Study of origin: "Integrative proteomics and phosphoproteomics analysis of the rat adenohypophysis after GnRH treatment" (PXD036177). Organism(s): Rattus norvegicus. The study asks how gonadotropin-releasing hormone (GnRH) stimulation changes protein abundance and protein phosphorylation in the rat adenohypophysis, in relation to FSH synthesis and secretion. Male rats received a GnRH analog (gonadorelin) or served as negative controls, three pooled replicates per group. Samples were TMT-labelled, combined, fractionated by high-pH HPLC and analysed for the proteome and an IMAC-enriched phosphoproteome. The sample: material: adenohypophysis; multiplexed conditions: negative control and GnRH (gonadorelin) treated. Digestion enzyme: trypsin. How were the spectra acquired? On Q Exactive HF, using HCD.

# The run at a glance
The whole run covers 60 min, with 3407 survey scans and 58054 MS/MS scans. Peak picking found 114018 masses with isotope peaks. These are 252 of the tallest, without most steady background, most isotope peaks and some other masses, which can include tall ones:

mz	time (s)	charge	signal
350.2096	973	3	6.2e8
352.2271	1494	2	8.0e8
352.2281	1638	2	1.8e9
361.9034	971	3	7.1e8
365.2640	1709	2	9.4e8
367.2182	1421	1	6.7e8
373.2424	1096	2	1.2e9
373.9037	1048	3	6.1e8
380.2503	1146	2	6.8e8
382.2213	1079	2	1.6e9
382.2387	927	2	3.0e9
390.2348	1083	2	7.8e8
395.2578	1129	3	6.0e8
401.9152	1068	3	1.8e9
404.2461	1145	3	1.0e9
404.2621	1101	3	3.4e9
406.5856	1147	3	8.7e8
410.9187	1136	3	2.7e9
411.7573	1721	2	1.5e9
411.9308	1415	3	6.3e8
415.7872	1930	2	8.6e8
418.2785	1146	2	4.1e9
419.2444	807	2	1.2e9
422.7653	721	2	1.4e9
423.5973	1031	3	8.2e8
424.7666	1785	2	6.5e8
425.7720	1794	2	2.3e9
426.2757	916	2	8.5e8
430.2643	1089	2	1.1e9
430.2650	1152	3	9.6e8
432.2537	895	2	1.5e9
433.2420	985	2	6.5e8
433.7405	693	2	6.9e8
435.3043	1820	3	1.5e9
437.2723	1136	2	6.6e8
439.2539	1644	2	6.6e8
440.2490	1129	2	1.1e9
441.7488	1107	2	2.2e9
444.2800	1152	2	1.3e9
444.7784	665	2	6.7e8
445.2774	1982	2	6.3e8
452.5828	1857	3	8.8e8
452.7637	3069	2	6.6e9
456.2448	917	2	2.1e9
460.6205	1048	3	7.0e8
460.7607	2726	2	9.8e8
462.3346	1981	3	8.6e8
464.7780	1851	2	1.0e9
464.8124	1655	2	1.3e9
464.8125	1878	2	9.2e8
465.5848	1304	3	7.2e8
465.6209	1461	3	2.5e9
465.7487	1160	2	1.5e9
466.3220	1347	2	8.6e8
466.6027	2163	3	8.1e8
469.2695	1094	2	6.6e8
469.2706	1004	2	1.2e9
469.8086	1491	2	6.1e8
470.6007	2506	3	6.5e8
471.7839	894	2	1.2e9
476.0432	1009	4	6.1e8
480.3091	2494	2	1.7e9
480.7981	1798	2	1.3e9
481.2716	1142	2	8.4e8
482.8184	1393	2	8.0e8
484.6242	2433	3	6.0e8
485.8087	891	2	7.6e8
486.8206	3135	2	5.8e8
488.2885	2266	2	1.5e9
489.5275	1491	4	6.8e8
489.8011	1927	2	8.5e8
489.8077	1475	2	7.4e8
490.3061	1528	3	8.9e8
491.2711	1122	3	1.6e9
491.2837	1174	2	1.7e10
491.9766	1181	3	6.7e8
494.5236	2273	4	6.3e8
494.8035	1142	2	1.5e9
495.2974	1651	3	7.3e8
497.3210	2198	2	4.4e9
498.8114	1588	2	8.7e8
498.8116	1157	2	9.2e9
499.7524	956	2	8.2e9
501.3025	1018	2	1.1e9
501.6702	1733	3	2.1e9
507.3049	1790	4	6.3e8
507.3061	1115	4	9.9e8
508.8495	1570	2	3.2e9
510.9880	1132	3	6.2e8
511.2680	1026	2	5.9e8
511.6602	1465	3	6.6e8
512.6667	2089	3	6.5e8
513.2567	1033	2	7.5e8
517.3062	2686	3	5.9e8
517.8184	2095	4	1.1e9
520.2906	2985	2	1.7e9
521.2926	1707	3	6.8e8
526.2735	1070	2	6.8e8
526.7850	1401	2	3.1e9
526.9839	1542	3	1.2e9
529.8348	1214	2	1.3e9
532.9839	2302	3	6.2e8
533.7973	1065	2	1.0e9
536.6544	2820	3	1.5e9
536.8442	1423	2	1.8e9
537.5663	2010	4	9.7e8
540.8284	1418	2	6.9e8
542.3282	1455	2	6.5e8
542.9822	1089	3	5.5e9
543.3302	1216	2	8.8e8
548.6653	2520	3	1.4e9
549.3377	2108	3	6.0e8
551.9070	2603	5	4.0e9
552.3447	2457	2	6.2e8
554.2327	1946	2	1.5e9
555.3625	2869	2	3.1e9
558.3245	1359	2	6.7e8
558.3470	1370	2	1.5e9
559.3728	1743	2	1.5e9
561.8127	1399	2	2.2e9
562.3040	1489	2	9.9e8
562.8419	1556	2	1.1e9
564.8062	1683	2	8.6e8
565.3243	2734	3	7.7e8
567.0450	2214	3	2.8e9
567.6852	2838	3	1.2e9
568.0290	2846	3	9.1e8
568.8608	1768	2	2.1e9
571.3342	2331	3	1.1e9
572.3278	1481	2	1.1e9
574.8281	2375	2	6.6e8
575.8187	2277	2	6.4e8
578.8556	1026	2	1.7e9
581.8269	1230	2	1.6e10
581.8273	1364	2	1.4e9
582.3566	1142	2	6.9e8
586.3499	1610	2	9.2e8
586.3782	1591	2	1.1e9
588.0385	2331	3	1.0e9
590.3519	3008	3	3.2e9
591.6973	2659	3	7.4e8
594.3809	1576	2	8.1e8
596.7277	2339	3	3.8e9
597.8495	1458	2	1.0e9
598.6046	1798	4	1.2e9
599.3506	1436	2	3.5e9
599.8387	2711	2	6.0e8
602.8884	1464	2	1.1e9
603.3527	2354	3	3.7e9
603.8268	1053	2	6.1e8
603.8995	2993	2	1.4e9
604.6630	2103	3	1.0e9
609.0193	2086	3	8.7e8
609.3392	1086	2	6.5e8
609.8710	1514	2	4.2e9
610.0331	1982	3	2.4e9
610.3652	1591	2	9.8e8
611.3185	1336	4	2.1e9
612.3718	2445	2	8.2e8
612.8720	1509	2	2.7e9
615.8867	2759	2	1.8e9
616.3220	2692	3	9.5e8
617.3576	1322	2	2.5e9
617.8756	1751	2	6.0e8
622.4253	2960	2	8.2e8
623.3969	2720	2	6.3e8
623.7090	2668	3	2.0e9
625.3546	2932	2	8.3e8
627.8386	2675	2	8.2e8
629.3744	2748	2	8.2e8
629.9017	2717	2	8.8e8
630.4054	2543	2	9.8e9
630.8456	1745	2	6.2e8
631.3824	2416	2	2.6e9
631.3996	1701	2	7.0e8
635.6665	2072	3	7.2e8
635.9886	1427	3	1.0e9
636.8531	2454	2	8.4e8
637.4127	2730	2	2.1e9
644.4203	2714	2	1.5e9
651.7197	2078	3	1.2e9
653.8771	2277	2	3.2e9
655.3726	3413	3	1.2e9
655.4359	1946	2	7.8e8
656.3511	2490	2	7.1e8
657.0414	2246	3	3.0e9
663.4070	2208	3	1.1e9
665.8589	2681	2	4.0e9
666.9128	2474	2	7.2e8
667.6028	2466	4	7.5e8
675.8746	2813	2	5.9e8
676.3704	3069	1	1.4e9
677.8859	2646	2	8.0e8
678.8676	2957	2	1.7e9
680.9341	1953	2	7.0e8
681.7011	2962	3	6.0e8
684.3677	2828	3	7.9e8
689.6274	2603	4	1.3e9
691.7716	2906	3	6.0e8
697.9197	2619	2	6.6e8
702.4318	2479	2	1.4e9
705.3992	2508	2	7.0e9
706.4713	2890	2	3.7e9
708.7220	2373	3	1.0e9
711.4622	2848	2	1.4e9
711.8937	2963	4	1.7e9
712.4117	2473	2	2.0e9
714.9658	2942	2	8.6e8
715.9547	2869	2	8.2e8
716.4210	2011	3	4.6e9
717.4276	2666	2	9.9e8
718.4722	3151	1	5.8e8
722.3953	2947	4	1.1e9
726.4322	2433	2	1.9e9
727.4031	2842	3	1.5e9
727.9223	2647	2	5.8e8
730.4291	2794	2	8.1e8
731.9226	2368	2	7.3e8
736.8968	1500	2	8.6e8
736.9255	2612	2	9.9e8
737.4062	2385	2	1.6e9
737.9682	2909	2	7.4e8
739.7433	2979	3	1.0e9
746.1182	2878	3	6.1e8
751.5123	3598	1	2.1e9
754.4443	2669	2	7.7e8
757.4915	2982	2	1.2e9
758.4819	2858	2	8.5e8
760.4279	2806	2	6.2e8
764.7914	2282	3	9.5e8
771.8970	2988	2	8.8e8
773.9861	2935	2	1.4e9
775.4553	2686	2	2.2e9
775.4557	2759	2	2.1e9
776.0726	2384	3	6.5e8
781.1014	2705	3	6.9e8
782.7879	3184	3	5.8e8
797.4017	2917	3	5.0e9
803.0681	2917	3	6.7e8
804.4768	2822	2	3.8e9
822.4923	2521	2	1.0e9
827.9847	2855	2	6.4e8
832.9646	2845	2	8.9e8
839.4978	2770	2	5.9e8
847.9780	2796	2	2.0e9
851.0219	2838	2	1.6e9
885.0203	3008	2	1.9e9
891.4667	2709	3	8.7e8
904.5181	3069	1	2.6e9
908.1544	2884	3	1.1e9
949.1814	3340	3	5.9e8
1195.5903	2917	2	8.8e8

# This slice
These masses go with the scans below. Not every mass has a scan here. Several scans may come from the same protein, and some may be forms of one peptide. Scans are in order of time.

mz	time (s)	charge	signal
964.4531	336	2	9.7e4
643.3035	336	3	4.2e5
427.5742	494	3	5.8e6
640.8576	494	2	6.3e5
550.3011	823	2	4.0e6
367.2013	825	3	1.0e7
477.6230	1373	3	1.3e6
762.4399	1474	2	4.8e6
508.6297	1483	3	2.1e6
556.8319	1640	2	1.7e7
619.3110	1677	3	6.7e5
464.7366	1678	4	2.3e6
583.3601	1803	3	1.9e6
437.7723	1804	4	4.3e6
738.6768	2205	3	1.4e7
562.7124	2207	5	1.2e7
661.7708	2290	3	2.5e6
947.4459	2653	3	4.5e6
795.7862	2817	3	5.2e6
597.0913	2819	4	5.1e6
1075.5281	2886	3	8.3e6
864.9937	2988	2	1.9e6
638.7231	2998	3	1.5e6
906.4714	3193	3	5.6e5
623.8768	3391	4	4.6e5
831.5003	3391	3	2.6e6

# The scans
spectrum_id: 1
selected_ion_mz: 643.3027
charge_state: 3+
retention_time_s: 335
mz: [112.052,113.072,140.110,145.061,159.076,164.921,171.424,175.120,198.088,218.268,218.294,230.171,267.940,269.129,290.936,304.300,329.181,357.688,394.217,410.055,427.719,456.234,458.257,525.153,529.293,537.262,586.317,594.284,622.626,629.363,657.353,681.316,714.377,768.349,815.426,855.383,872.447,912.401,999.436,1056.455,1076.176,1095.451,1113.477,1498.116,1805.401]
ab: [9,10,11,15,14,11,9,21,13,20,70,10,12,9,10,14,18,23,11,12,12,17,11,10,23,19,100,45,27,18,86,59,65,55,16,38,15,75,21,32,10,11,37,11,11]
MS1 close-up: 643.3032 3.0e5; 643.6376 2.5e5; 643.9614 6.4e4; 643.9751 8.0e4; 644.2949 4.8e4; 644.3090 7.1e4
Peak assignments:
175.120,y1 +R
537.262,y5
594.284,y6 +G
681.316,y7 +S
768.349,y8 +S
855.383,y9 +S
912.401,y10 +G
999.436,y11 +S
1056.455,y12 +G
1113.477,y13 +G
458.257,b4
529.293,b5 +A
586.317,b6 +G
657.353,b7 +A
714.377,b8 +G
815.426,b9 +T
872.447,b10 +G
145.061,internal-GS
159.076,internal-GT
230.171,intact tag
Candidates:
* (tmt)-GGGGAGAGTGGSGSSSGSSTSR, 0.99

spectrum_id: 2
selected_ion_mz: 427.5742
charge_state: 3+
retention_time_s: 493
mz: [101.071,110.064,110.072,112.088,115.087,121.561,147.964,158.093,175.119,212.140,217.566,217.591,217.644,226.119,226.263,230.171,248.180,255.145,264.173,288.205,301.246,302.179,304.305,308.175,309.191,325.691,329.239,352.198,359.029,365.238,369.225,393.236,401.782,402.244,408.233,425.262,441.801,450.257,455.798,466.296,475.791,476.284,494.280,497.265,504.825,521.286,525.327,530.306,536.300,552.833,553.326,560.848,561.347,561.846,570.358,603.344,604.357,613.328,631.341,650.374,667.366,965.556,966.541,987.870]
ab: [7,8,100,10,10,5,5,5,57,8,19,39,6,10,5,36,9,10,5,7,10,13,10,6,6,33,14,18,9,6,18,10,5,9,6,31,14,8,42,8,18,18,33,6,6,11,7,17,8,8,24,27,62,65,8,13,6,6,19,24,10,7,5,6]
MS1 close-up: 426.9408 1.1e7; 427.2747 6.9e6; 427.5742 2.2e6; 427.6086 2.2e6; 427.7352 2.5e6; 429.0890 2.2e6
Peak assignments:
175.119,y1 +R
288.205,y2 +I
425.262,y3 +H
553.326,y4 +Q
650.374,y5 +P
325.691,y5^2
393.236,b1 +(tmt)-Y
494.280,b2 +T
631.341,b3 +H
497.265,b6^2 +PQH
158.093,y1-NH3
408.233,y3-NH3
536.300,y4-NH3
613.328,b3-H2O
365.238,a1
603.344,a3
101.071,imm(Q)
110.072,imm(H)
112.088,imm(R-NH3)
230.171,intact tag
Candidates:
* (tmt)-YTHPQHIR, 0.99

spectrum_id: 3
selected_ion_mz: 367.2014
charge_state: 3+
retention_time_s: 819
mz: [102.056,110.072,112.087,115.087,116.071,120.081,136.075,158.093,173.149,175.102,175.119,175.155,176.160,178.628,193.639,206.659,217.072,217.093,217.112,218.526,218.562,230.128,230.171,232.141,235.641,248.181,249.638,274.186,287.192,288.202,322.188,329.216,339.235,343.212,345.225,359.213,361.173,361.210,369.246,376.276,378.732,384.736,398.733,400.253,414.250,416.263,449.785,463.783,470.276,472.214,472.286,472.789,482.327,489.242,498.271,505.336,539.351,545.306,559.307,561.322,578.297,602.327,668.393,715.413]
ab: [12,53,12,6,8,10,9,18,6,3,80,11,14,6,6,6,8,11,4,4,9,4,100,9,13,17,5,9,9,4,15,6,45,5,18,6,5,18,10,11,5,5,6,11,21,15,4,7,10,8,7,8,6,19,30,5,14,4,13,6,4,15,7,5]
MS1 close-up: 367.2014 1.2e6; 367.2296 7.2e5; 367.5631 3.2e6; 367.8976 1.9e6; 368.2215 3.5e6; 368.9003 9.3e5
Peak assignments:
175.119,y1 +R
232.141,y2 +G
489.242,y4 +QE
602.327,y5 +L
361.210,b1 +(tmt)-M
498.271,b2 +H
249.638,b2^2
158.093,y1-NH3
472.214,y4-NH3
470.276,a2
102.056,imm(E)
110.072,imm(H)
112.087,imm(R-NH3)
230.171,intact tag
Candidates:
* (tmt)-MHLQEGR, 0.98
Likely co-fragmented peptide: (tmt)-RLGEAAVR (3+), giving y2 274.186, y3 345.225, y4 416.263, y5 545.306, y7 715.413

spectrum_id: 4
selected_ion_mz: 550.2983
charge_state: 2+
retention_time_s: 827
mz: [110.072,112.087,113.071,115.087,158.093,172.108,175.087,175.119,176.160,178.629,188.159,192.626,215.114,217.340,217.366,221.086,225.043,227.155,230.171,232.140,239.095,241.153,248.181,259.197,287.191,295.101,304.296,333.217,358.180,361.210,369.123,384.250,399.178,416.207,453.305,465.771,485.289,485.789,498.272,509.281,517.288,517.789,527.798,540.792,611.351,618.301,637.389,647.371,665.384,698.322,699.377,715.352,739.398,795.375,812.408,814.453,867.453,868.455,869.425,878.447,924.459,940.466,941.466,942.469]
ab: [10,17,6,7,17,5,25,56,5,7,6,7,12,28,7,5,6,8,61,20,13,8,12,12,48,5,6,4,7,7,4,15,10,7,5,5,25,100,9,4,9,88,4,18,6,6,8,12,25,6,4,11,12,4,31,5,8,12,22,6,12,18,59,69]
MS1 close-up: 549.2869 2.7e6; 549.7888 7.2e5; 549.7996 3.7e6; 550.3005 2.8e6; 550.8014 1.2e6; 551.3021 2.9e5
The same neutral mass as scan 3, at another charge and at about the same time. Shared peaks include scan 3's b1, b2, y1 and y2.
Peak assignments:
175.119,y1 +R
232.140,y2 +G
361.210,b1 +(tmt)-M
498.272,b2 +H
611.351,b3 +L
868.455,b5 +QE
158.093,y1-NH3
215.114,y2-NH3
333.217,a1
110.072,imm(H)
112.087,imm(R-NH3)
230.171,intact tag
Candidates:
* (tmt)-MHLQEGR, 0.99

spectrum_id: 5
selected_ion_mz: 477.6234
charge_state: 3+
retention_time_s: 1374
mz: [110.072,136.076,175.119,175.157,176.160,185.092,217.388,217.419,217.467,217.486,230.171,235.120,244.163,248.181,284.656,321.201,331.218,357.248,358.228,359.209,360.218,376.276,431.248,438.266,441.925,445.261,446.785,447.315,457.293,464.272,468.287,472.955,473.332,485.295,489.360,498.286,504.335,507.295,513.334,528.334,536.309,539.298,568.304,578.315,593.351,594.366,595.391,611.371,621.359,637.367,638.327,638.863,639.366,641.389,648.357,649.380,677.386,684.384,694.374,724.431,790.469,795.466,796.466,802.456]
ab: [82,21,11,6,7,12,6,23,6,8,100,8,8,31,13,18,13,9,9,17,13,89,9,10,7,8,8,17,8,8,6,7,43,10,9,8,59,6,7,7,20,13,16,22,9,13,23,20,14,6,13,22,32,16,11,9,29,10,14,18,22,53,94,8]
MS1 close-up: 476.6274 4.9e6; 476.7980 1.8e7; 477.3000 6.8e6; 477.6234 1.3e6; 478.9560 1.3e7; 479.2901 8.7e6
Peak assignments:
376.276,y1 +K(tmt)
447.315,y2 +A
504.335,y3 +G
641.389,y4 +H
321.201,y4^2
358.228,b1 +(tmt)-Q
578.315,b3 +YG
677.386,b4 +V
790.469,b5 +L
464.272,b6^2 +H
110.072,imm(H)
136.076,imm(Y)
230.171,intact tag
Candidates:
* (tmt)-QYGVLHGAK(tmt), 0.99

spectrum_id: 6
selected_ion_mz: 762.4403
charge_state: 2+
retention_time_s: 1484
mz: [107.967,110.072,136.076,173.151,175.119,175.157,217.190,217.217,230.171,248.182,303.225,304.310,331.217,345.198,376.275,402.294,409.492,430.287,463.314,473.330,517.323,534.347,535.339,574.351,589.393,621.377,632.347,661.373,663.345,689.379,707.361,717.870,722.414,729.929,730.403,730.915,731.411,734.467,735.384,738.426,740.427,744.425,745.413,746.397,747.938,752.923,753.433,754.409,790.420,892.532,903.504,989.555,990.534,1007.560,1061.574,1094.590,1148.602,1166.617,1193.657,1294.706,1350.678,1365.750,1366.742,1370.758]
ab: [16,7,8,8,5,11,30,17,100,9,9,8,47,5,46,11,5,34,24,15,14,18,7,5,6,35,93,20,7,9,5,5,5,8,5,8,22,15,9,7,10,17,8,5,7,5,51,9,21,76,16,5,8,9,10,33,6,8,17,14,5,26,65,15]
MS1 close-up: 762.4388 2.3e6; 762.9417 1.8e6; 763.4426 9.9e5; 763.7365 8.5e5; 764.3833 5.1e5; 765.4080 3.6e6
Peak assignments:
376.275,y1 +K(tmt)
463.314,y2 +S
534.347,y3 +A
621.377,y4 +S
734.467,y5 +I
892.532,y7 +GT
1007.560,y8 +D
1094.590,y9 +S
1193.657,y10 +V
331.217,b1 +(tmt)-T
430.287,b2 +V
517.323,b3 +S
632.347,b4 +D
689.379,b5 +G
790.420,b6 +T
903.504,b7 +I
990.534,b8 +S
1061.574,b9 +A
1148.602,b10 +S
989.555,y8-H2O
303.225,a1
402.294,a2
661.373,a5
753.433,p-H2O^2
230.171,intact tag
Candidates:
* (tmt)-TVSDGTISASK(tmt), 0.99

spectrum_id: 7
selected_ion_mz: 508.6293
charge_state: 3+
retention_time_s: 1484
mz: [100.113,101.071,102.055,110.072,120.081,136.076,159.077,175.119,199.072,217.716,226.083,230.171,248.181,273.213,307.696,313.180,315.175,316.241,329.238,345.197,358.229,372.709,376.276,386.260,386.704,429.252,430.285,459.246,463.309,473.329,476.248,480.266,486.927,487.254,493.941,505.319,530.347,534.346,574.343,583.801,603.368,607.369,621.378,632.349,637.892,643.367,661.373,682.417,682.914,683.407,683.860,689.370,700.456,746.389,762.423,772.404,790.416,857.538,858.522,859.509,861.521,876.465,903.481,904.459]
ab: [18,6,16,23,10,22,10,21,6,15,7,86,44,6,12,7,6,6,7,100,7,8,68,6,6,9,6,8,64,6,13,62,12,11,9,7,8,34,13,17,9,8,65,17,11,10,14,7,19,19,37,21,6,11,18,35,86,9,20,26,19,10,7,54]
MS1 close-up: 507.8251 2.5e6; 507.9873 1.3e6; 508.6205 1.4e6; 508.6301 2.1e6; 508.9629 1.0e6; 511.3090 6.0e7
The same neutral mass as scan 6, in a different charge state and at about the same time. Shared peaks include scan 6's b2, b4, b5, b6, y1, y2, y3 and y4.
Peak assignments:
376.276,y1 +K(tmt)
463.309,y2 +S
534.346,y3 +A
621.378,y4 +S
430.285,b2 +(tmt)-TV
632.349,b4 +SD
689.370,b5 +G
790.416,b6 +T
603.368,y4-H2O
772.404,b6-H2O
661.373,a5
762.423,a6
230.171,intact tag
Candidates:
* (tmt)-TVSDGTISASK(tmt), 0.98

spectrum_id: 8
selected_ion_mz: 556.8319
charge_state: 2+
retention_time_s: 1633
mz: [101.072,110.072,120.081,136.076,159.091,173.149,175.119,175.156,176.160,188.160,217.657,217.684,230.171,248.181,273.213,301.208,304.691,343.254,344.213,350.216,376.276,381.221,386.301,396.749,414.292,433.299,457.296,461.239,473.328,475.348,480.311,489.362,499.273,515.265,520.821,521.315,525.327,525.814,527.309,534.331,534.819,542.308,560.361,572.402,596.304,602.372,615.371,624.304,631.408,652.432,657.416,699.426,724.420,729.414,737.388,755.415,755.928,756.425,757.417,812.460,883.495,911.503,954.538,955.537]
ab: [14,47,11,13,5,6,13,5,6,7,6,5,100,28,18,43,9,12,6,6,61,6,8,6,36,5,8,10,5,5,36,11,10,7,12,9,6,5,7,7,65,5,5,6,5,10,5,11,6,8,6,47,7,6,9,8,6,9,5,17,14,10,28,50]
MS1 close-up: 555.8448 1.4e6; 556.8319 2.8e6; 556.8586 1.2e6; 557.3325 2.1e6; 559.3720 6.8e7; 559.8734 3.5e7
Peak assignments: none made
Candidates: none found

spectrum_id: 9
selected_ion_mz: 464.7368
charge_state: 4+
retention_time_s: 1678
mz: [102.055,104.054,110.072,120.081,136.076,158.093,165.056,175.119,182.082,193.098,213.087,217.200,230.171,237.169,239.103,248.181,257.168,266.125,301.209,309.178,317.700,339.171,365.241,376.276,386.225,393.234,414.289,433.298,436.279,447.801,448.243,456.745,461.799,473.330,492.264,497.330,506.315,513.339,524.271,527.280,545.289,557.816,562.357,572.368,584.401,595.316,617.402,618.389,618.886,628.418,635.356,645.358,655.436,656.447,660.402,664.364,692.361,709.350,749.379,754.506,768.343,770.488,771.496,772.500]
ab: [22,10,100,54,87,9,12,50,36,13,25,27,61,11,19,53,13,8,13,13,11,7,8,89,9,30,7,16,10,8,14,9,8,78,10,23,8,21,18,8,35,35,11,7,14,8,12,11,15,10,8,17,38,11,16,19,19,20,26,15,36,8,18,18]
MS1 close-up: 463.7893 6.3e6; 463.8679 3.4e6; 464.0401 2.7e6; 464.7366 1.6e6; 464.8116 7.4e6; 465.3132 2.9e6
Peak assignments:
376.276,y1 +K(tmt)
513.339,y2 +H
257.168,y2^2
660.402,y3 +F
309.178,y5^3 +HQ
393.234,b1 +(tmt)-Y
524.271,b2 +M
768.343,b4 +ED
386.225,y4-NH3^2
365.241,a1
102.055,imm(E)
104.054,imm(M)
110.072,imm(H)
120.081,imm(F)
136.076,imm(Y)
230.171,intact tag
Candidates:
* (tmt)-YMEDYHQFHK(tmt), 0.99

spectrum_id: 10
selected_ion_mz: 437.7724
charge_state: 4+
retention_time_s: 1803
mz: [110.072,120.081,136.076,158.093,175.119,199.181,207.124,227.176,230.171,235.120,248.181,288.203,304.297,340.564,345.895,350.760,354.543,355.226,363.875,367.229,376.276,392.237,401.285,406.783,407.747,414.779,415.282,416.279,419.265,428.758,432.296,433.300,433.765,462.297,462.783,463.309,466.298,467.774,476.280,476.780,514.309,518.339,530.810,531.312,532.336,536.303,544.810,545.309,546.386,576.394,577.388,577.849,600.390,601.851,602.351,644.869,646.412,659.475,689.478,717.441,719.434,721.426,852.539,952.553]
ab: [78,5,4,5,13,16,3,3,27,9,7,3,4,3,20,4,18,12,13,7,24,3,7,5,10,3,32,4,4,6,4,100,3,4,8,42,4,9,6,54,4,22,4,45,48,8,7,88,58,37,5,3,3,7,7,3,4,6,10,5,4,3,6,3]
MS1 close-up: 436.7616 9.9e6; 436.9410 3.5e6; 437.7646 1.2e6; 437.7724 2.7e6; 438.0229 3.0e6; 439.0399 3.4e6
Peak assignments:
376.276,y1 +K(tmt)
433.300,y2 +G
546.386,y3 +I
952.553,b4
476.780,b4^2
545.309,b5^2 +H
363.875,b5^3
601.851,b6^2 +L
433.765,y6-NH3^2
467.774,b4-H2O^2
536.303,b5-H2O^2
199.181,internal-LI-CO
227.176,internal-LI
110.072,imm(H)
136.076,imm(Y)
230.171,intact tag
602.351,b6^2 M+1
Candidates:
* (tmt)-DK(tmt)YSHLIGK(tmt), 0.98

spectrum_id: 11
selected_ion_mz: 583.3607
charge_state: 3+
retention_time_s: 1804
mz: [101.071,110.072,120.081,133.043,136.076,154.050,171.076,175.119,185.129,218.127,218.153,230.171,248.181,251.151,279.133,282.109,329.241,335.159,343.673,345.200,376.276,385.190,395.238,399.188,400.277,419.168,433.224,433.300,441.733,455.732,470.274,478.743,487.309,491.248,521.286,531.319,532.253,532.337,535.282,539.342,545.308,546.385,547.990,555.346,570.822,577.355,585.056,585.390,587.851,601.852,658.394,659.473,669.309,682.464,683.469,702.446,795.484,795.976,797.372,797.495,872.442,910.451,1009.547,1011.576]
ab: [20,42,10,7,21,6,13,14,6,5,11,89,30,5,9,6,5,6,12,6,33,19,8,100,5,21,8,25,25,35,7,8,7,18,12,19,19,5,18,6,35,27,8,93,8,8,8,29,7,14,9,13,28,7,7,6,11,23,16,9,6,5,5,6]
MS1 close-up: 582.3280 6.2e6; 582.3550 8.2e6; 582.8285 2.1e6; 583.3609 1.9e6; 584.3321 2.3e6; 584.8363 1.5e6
The same neutral mass as scan 10, in a different charge state and at about the same time. Recurring here: that scan's b5^2, b6^2, y1, y2 and y3.
Peak assignments:
376.276,y1 +K(tmt)
433.300,y2 +G
546.385,y3 +I
659.473,y4 +L
345.200,b1 +(tmt)-D
702.446,b2 +K(tmt)
545.308,b5^2 +YSH
601.852,b6^2 +L
658.394,b7^2 +I
577.355,p-H2O^3
110.072,imm(H)
136.076,imm(Y)
230.171,intact tag
Candidates:
* (tmt)-DK(tmt)YSHLIGK(tmt), 0.99

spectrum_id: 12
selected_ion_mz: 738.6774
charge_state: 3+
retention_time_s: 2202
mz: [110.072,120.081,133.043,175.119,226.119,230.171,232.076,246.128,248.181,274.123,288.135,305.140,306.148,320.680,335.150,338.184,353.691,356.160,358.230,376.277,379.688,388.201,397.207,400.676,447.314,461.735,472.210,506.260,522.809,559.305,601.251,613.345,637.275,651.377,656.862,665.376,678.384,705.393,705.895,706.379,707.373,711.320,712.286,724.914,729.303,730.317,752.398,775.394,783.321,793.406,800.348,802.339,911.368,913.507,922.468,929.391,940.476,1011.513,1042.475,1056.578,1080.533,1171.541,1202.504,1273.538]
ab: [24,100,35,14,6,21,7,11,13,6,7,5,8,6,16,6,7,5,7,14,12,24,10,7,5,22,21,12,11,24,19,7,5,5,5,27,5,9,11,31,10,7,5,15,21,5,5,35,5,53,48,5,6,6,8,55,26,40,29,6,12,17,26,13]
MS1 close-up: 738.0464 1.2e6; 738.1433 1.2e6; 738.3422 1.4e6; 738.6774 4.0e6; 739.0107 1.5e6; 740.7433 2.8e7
Peak assignments:
175.119,y1 +R
335.150,y2 +C(cam)
472.210,y3 +H
601.251,y4 +E
729.303,y5 +Q
800.348,y6 +A
400.676,y6^2
929.391,y7 +E
1042.475,y8 +L
1202.504,y9 +C(cam)
1273.538,y10 +A
637.275,y10^2
358.230,b1 +(tmt)-Q
559.305,b3 +SN
706.379,b4 +F
793.406,b5 +S
940.476,b6 +F
1011.513,b7 +A
1171.541,b8 +C(cam)
712.286,y5-NH3
783.321,y6-NH3
775.394,b5-H2O
922.468,b6-H2O
232.076,internal-AC(cam)
246.128,internal-C(cam)L-CO
274.123,internal-C(cam)L
288.135,internal-SFA-H2O
306.148,internal-SFA
110.072,imm(H)
120.081,imm(F)
133.043,imm(C(cam))
230.171,intact tag
Candidates:
* (tmt)-QSNFSFAC(cam)LEAQEHC(cam)R picked at isotope +1, 0.99

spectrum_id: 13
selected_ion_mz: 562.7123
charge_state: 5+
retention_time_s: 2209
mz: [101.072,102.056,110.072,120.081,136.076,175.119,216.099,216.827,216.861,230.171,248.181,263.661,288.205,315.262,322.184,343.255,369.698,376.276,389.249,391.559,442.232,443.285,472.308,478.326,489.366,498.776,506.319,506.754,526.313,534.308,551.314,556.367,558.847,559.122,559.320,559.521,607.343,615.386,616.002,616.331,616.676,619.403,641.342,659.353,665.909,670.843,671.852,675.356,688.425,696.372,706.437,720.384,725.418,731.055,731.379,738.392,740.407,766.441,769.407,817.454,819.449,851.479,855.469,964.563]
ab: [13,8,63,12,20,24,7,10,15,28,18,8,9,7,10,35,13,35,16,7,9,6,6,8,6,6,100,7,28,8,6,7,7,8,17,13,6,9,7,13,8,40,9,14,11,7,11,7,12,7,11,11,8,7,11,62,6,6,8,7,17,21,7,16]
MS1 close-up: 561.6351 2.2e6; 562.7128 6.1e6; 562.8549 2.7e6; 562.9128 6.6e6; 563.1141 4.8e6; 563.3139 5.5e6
Peak assignments:
175.119,y1 +R
288.205,y2 +I
389.249,y3 +T
526.313,y4 +H
263.661,y4^2
641.342,y5 +D
738.392,y6 +P
369.698,y6^2
851.479,y7 +I
964.563,y8 +L
551.314,y9^2 +H
391.559,y10^3 +A
616.331,y14^3
659.353,y15^3 +E
731.055,y17^3 +SQ
343.255,b1 +(tmt)-L
506.319,b2 +Y
619.403,b3 +I
706.437,b4 +S
819.449,b10^2
616.002,b12^3 +AH
720.384,y6-H2O
688.425,b4-H2O
817.454,b5-NH3
315.262,a1
478.326,a2
216.099,internal-SQ
675.356,internal-SDK(tmt)D
101.072,imm(Q)
102.056,imm(E)
110.072,imm(H)
136.076,imm(Y)
230.171,intact tag
Candidates:
* (tmt)-LYISQESDK(tmt)DAHLIPDHTIR, 0.99

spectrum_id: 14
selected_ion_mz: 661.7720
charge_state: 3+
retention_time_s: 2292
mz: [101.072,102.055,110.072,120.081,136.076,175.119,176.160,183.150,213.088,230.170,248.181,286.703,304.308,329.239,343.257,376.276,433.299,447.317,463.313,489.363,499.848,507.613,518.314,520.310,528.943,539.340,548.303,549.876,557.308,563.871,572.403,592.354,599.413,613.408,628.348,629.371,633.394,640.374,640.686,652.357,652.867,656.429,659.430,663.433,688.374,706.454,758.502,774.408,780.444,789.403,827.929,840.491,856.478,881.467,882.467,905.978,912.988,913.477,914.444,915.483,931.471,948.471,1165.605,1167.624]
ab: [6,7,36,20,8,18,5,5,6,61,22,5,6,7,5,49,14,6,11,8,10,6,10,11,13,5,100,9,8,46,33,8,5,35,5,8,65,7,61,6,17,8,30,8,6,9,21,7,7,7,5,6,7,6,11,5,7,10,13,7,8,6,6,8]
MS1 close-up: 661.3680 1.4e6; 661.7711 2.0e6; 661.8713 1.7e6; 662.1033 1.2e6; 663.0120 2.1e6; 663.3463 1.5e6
Peak assignments:
376.276,y1 +K(tmt)
572.403,y3 +PV
286.703,y3^2
659.430,y4 +S
758.502,y5 +V
499.848,b5^2
563.871,b6^2 +Q
613.408,b7^2 +V
706.454,b9^2 +VS
633.394,y10-H2O^2
101.072,imm(Q)
230.170,intact tag
Candidates:
* (tmt)-K(tmt)LLGQQVVSPVK(tmt), 0.99

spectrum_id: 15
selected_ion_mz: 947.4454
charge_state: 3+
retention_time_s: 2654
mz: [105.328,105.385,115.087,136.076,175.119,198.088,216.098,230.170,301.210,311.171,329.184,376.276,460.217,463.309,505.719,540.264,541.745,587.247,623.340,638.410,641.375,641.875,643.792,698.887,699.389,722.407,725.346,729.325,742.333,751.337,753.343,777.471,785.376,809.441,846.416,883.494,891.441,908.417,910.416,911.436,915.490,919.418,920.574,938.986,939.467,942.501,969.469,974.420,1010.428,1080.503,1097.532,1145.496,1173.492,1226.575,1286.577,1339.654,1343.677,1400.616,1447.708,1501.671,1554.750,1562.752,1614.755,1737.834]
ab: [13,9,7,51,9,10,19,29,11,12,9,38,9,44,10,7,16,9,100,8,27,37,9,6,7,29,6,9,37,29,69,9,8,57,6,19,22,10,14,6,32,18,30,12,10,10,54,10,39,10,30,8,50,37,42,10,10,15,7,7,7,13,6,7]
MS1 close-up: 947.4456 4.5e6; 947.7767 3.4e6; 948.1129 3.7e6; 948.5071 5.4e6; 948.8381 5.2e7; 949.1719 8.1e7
Peak assignments:
376.276,y1 +K(tmt)
463.309,y2 +S
623.340,y3 +C(cam)
722.407,y4 +V
809.441,y5 +S
969.469,y6 +C(cam)
1097.532,y7 +Q
1226.575,y8 +E
1339.654,y9 +L
1554.750,y11 +NT
301.210,b1 +(tmt)-A
753.343,b4 +YC(cam)E
1010.428,b6 +PC(cam)
1173.492,b7 +Y
1286.577,b8 +I
1400.616,b9 +N
1501.671,b10 +T
1614.755,b11 +L
1080.503,y7-NH3
540.264,y7-H2O^2
725.346,a4
1145.496,a7
198.088,internal-NT-H2O
216.098,internal-NT
311.171,internal-INT-H2O
329.184,internal-INT
136.076,imm(Y)
230.170,intact tag
Candidates:
* (tmt)-AYC(cam)EPC(cam)YINTLEQC(cam)SVC(cam)SK(tmt), 0.99

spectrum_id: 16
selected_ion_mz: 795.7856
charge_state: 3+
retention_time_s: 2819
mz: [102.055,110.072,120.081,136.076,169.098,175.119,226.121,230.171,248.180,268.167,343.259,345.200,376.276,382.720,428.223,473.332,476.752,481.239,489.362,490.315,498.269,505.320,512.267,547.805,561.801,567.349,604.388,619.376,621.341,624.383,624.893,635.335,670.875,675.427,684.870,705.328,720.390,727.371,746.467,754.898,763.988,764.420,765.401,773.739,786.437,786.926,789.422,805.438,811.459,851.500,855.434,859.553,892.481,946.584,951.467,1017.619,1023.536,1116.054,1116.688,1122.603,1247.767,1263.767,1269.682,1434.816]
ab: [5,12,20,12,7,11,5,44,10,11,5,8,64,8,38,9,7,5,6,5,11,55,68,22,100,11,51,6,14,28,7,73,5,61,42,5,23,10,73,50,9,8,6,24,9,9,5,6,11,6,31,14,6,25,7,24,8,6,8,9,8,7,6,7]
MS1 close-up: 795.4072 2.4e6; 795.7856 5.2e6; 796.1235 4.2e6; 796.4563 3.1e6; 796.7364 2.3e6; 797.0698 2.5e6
Peak assignments:
376.276,y1 +K(tmt)
505.320,y2 +E
604.388,y3 +V
675.427,y4 +A
746.467,y5 +A
859.553,y6 +L
946.584,y7 +S
1017.619,y8 +A
1116.688,y9 +V
1263.767,y10 +F
567.349,b3 +(tmt)-TVH
727.371,b4 +C(cam)
855.434,b5 +Q
428.223,b5^2
476.752,b6^2 +P
1023.536,b7 +A
512.267,b7^2
1122.603,b8 +V
561.801,b8^2
1269.682,b9 +F
635.335,b9^2
684.870,b10^2 +V
720.390,b11^2 +A
754.898,b12-H2O^2
169.098,internal-PA
226.121,internal-QP
268.167,internal-PAV
102.055,imm(E)
110.072,imm(H)
120.081,imm(F)
230.171,intact tag
Candidates:
* (tmt)-TVHC(cam)QPAVFVASLAAVEK(tmt), 0.99

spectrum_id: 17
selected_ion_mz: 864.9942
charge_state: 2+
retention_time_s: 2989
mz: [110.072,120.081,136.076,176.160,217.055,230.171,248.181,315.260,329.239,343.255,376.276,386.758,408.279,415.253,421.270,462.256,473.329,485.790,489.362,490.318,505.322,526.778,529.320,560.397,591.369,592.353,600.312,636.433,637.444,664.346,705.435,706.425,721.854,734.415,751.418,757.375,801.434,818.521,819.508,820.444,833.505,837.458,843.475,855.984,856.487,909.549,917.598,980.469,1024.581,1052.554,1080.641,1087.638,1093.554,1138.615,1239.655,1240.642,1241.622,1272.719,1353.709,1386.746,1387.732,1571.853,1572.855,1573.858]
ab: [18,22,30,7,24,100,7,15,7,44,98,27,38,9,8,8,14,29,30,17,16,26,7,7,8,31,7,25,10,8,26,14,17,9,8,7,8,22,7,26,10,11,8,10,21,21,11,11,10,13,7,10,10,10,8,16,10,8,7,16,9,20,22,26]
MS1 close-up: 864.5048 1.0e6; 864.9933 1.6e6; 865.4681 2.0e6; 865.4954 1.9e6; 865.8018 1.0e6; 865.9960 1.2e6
Peak assignments:
376.276,y1 +K(tmt)
489.362,y2 +L
636.433,y3 +F
909.549,y5 +C(cam)I
1024.581,y6 +D
1138.615,y7 +N
1239.655,y8 +T
1386.746,y9 +F
343.255,b1 +(tmt)-L
490.318,b2 +F
591.369,b3 +T
820.444,b5 +ND
980.469,b6 +C(cam)
1093.554,b7 +I
1240.642,b8 +F
1353.709,b9 +L
315.260,a1
855.984,p-H2O^2
856.487,p-NH3^2
120.081,imm(F)
230.171,intact tag
Candidates:
* (tmt)-LFTNDC(cam)IFLK(tmt), 0.99

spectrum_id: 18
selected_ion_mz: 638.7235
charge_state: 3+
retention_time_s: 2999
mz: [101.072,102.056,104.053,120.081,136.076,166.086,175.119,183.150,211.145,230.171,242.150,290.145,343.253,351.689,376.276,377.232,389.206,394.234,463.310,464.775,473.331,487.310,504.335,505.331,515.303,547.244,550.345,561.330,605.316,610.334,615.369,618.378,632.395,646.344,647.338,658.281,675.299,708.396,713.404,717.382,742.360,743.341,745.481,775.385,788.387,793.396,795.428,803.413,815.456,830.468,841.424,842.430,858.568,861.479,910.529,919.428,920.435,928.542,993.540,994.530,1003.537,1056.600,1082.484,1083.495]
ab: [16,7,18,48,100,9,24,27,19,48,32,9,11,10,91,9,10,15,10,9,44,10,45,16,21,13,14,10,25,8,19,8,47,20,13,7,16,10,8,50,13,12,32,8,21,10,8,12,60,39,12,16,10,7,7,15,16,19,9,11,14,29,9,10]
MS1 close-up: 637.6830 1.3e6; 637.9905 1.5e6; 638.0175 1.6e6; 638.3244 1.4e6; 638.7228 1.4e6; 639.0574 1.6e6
Peak assignments:
376.276,y1 +K(tmt)
504.335,y2 +Q
632.395,y3 +Q
745.481,y4 +L
858.568,y5 +I
605.316,b3 +(tmt)-VM(ox)E
815.456,b5 +PI
928.542,b6 +L
1056.600,b7 +Q
487.310,y2-NH3
615.369,y3-NH3
910.529,b6-H2O
101.072,imm(Q)
102.056,imm(E)
104.053,imm(M)
230.171,intact tag
Candidates:
* (tmt)-VM(ox)EPILQILQQK(tmt), 0.99
Likely co-fragmented peptide: (tmt)-AVDMALYMLQQEDR (3+), giving y1 175.119, y2 290.145, b3 515.303, b4 646.344, b5 717.382, y6 788.387, b6 830.468, y7 919.428

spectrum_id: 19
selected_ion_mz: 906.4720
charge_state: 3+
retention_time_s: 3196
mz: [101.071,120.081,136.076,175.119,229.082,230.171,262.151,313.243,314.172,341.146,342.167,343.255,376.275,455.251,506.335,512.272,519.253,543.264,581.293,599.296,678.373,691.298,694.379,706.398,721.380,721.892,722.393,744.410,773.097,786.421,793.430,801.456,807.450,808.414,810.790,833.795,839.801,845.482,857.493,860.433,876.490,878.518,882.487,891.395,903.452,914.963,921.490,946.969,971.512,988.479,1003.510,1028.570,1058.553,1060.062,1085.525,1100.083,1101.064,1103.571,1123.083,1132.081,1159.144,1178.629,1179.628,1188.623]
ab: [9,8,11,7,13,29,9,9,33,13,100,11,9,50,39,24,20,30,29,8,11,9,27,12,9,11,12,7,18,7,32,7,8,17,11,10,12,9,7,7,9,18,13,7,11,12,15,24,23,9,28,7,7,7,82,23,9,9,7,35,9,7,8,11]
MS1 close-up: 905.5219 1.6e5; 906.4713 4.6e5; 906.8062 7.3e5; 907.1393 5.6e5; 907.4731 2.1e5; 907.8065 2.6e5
Peak assignments:
175.119,y1 +R
262.151,y2 +S
519.253,y4 +QE
691.298,y6 +GD
988.479,y9 +PSL
1085.525,y10 +P
543.264,y10^2
721.892,y11^2 +K(tmt)
786.421,y12^2 +E
903.452,y14^2 +SM(ox)
946.969,y15^2 +S
1003.510,y16^2 +L
1060.062,y17^2 +I
1103.571,y18^2 +S
1132.081,y19^2 +G
1188.623,y20^2 +L
229.082,b2 +(ac)-AD
342.167,b3 +L
455.251,b4 +L
512.272,b5 +G
599.296,b6 +S
1100.083,b19^2
914.963,y15-CH4SO^2
971.512,y16-CH4SO^2
1123.083,y19-H2O^2
1179.628,y20-H2O^2
581.293,b6-H2O
694.379,b7-H2O
314.172,a3
721.380,internal-SM(ox)EK(tmt)
101.071,imm(Q)
230.171,intact tag
722.393,y11^2 M+1
Candidates:
* (ac)-ADLLGSILSSM(ox)EK(tmt)PPSLGDQESR, 0.99

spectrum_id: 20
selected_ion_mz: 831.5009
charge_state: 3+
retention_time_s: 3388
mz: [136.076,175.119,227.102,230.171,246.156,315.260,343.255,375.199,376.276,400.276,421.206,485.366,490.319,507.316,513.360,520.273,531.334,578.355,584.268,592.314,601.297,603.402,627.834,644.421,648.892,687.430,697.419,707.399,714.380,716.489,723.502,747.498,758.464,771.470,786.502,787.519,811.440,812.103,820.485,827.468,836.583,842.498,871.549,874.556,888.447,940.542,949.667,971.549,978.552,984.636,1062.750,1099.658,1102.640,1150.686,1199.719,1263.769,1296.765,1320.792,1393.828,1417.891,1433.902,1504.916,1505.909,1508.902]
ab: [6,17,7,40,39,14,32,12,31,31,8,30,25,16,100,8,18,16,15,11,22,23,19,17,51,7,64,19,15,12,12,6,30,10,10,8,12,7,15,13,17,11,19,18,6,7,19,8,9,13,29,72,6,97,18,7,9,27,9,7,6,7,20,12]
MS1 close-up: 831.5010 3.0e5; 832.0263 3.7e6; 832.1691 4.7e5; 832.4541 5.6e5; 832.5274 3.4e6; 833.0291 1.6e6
Peak assignments:
376.276,y1 +K(tmt)
490.319,y2 +N
603.402,y3 +I
716.489,y4 +L
787.519,y5 +A
874.556,y6 +S
1199.719,y9 +PEV
1296.765,y10 +P
648.892,y10^2
1393.828,y11 +P
697.419,y11^2
531.334,b3 +(tmt)-STI
644.421,b4 +I
758.464,b5 +N
871.549,b6 +L
984.636,b7 +L
1099.658,b8 +D
421.206,internal-PPPE
230.171,intact tag
Candidates:
* (tmt)-STIINLLDPPPEVSALINK(tmt), 0.99

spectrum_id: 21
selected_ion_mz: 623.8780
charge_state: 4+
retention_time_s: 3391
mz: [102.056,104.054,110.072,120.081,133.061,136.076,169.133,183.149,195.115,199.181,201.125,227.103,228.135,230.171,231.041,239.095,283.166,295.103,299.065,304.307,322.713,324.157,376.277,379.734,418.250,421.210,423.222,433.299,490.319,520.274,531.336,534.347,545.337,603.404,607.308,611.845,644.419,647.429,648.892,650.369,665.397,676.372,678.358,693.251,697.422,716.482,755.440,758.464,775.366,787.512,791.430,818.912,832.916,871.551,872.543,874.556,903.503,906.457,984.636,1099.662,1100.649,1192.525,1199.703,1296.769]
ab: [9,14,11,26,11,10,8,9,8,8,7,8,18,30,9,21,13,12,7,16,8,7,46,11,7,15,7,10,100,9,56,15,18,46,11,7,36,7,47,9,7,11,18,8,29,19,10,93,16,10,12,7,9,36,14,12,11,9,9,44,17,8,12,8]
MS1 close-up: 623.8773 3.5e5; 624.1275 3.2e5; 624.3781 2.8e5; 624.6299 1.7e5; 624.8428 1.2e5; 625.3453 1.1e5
Same neutral mass as scan 20, in a different charge state and at about the same time. Shared peaks include that scan's y1, y2, y3, y4, y6, y10, y10^2 and y11^2.
Peak assignments:
376.277,y1 +K(tmt)
490.319,y2 +N
603.404,y3 +I
716.482,y4 +L
874.556,y6 +SA
1296.769,y10
648.892,y10^2
697.422,y11^2 +P
418.250,b2 +(tmt)-ST
531.336,b3 +I
644.419,b4 +I
758.464,b5 +N
871.551,b6 +L
984.636,b7 +L
1099.662,b8 +D
195.115,internal-PP
227.103,internal-PE
228.135,internal-IN
324.157,internal-PPE
421.210,internal-PPPE
423.222,internal-LDPP
520.274,internal-PPPEV
607.308,internal-PPPEVS
102.056,imm(E)
230.171,intact tag
Candidates:
* (tmt)-STIINLLDPPPEVSALINK(tmt), 0.99

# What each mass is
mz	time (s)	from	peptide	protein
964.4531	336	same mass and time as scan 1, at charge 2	(tmt)-GGGGAGAGTGGSGSSSGSSTSR	a variant or close relative of Pi4ka
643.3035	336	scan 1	(tmt)-GGGGAGAGTGGSGSSSGSSTSR	a variant or close relative of Pi4ka
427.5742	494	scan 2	(tmt)-YTHPQHIR	Mcat
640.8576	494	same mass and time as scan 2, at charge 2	(tmt)-YTHPQHIR	Mcat
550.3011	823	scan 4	(tmt)-MHLQEGR	Fnbp1l
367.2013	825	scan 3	(tmt)-MHLQEGR	Fnbp1l
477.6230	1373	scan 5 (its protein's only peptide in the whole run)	(tmt)-QYGVLHGAK(tmt)	Lto1 (rests on one peptide)
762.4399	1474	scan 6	(tmt)-TVSDGTISASK(tmt)	Fnbp1l
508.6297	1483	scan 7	(tmt)-TVSDGTISASK(tmt)	Fnbp1l
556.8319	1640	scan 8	unlabelled	-
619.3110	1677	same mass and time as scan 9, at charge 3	(tmt)-YMEDYHQFHK(tmt)	Ppl
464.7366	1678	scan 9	(tmt)-YMEDYHQFHK(tmt)	Ppl
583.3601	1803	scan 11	(tmt)-DK(tmt)YSHLIGK(tmt)	Spag7
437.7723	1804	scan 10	(tmt)-DK(tmt)YSHLIGK(tmt)	Spag7
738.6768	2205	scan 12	(tmt)-QSNFSFAC(cam)LEAQEHC(cam)R picked at isotope +1	Mcat
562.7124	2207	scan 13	(tmt)-LYISQESDK(tmt)DAHLIPDHTIR	Pi4ka
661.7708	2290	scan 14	(tmt)-K(tmt)LLGQQVVSPVK(tmt)	Mcat
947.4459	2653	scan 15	(tmt)-AYC(cam)EPC(cam)YINTLEQC(cam)SVC(cam)SK(tmt)	Lpp
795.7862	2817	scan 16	(tmt)-TVHC(cam)QPAVFVASLAAVEK(tmt)	Mcat
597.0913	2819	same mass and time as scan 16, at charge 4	(tmt)-TVHC(cam)QPAVFVASLAAVEK(tmt)	Mcat
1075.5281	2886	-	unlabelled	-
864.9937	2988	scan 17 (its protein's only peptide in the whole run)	(tmt)-LFTNDC(cam)IFLK(tmt)	Lysmd2 (rests on one peptide)
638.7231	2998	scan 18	(tmt)-VM(ox)EPILQILQQK(tmt)	Pi4ka
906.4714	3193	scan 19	(ac)-ADLLGSILSSM(ox)EK(tmt)PPSLGDQESR	Spag7
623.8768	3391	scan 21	(tmt)-STIINLLDPPPEVSALINK(tmt)	Pi4ka
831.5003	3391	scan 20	(tmt)-STIINLLDPPPEVSALINK(tmt)	Pi4ka

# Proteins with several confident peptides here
- Scans 1, 13, 18, 20 and 21: 4 peptides of Phosphatidylinositol 4-kinase alpha (Pi4ka, O08662) or of its close relatives.
- Scans 2, 12, 14 and 16: 4 peptides of Malonyl-CoA-acyl carrier protein transacylase (Mcat, D3ZPF2). These scans cover residues 114-131, 198-213 and 303-322 of its 352 residues.
- Scans 3, 4, 6 and 7: 2 peptides of Formin-binding protein 1-like (Fnbp1l, Q2HWF0). These scans cover residues 114-120 and 293-303 of its 605 residues.
- Scans 10, 11 and 19: 2 peptides of Sperm-associated antigen 7 (Spag7, A6HG90). These scans cover residues 2-24 and 165-173 of its 227 residues.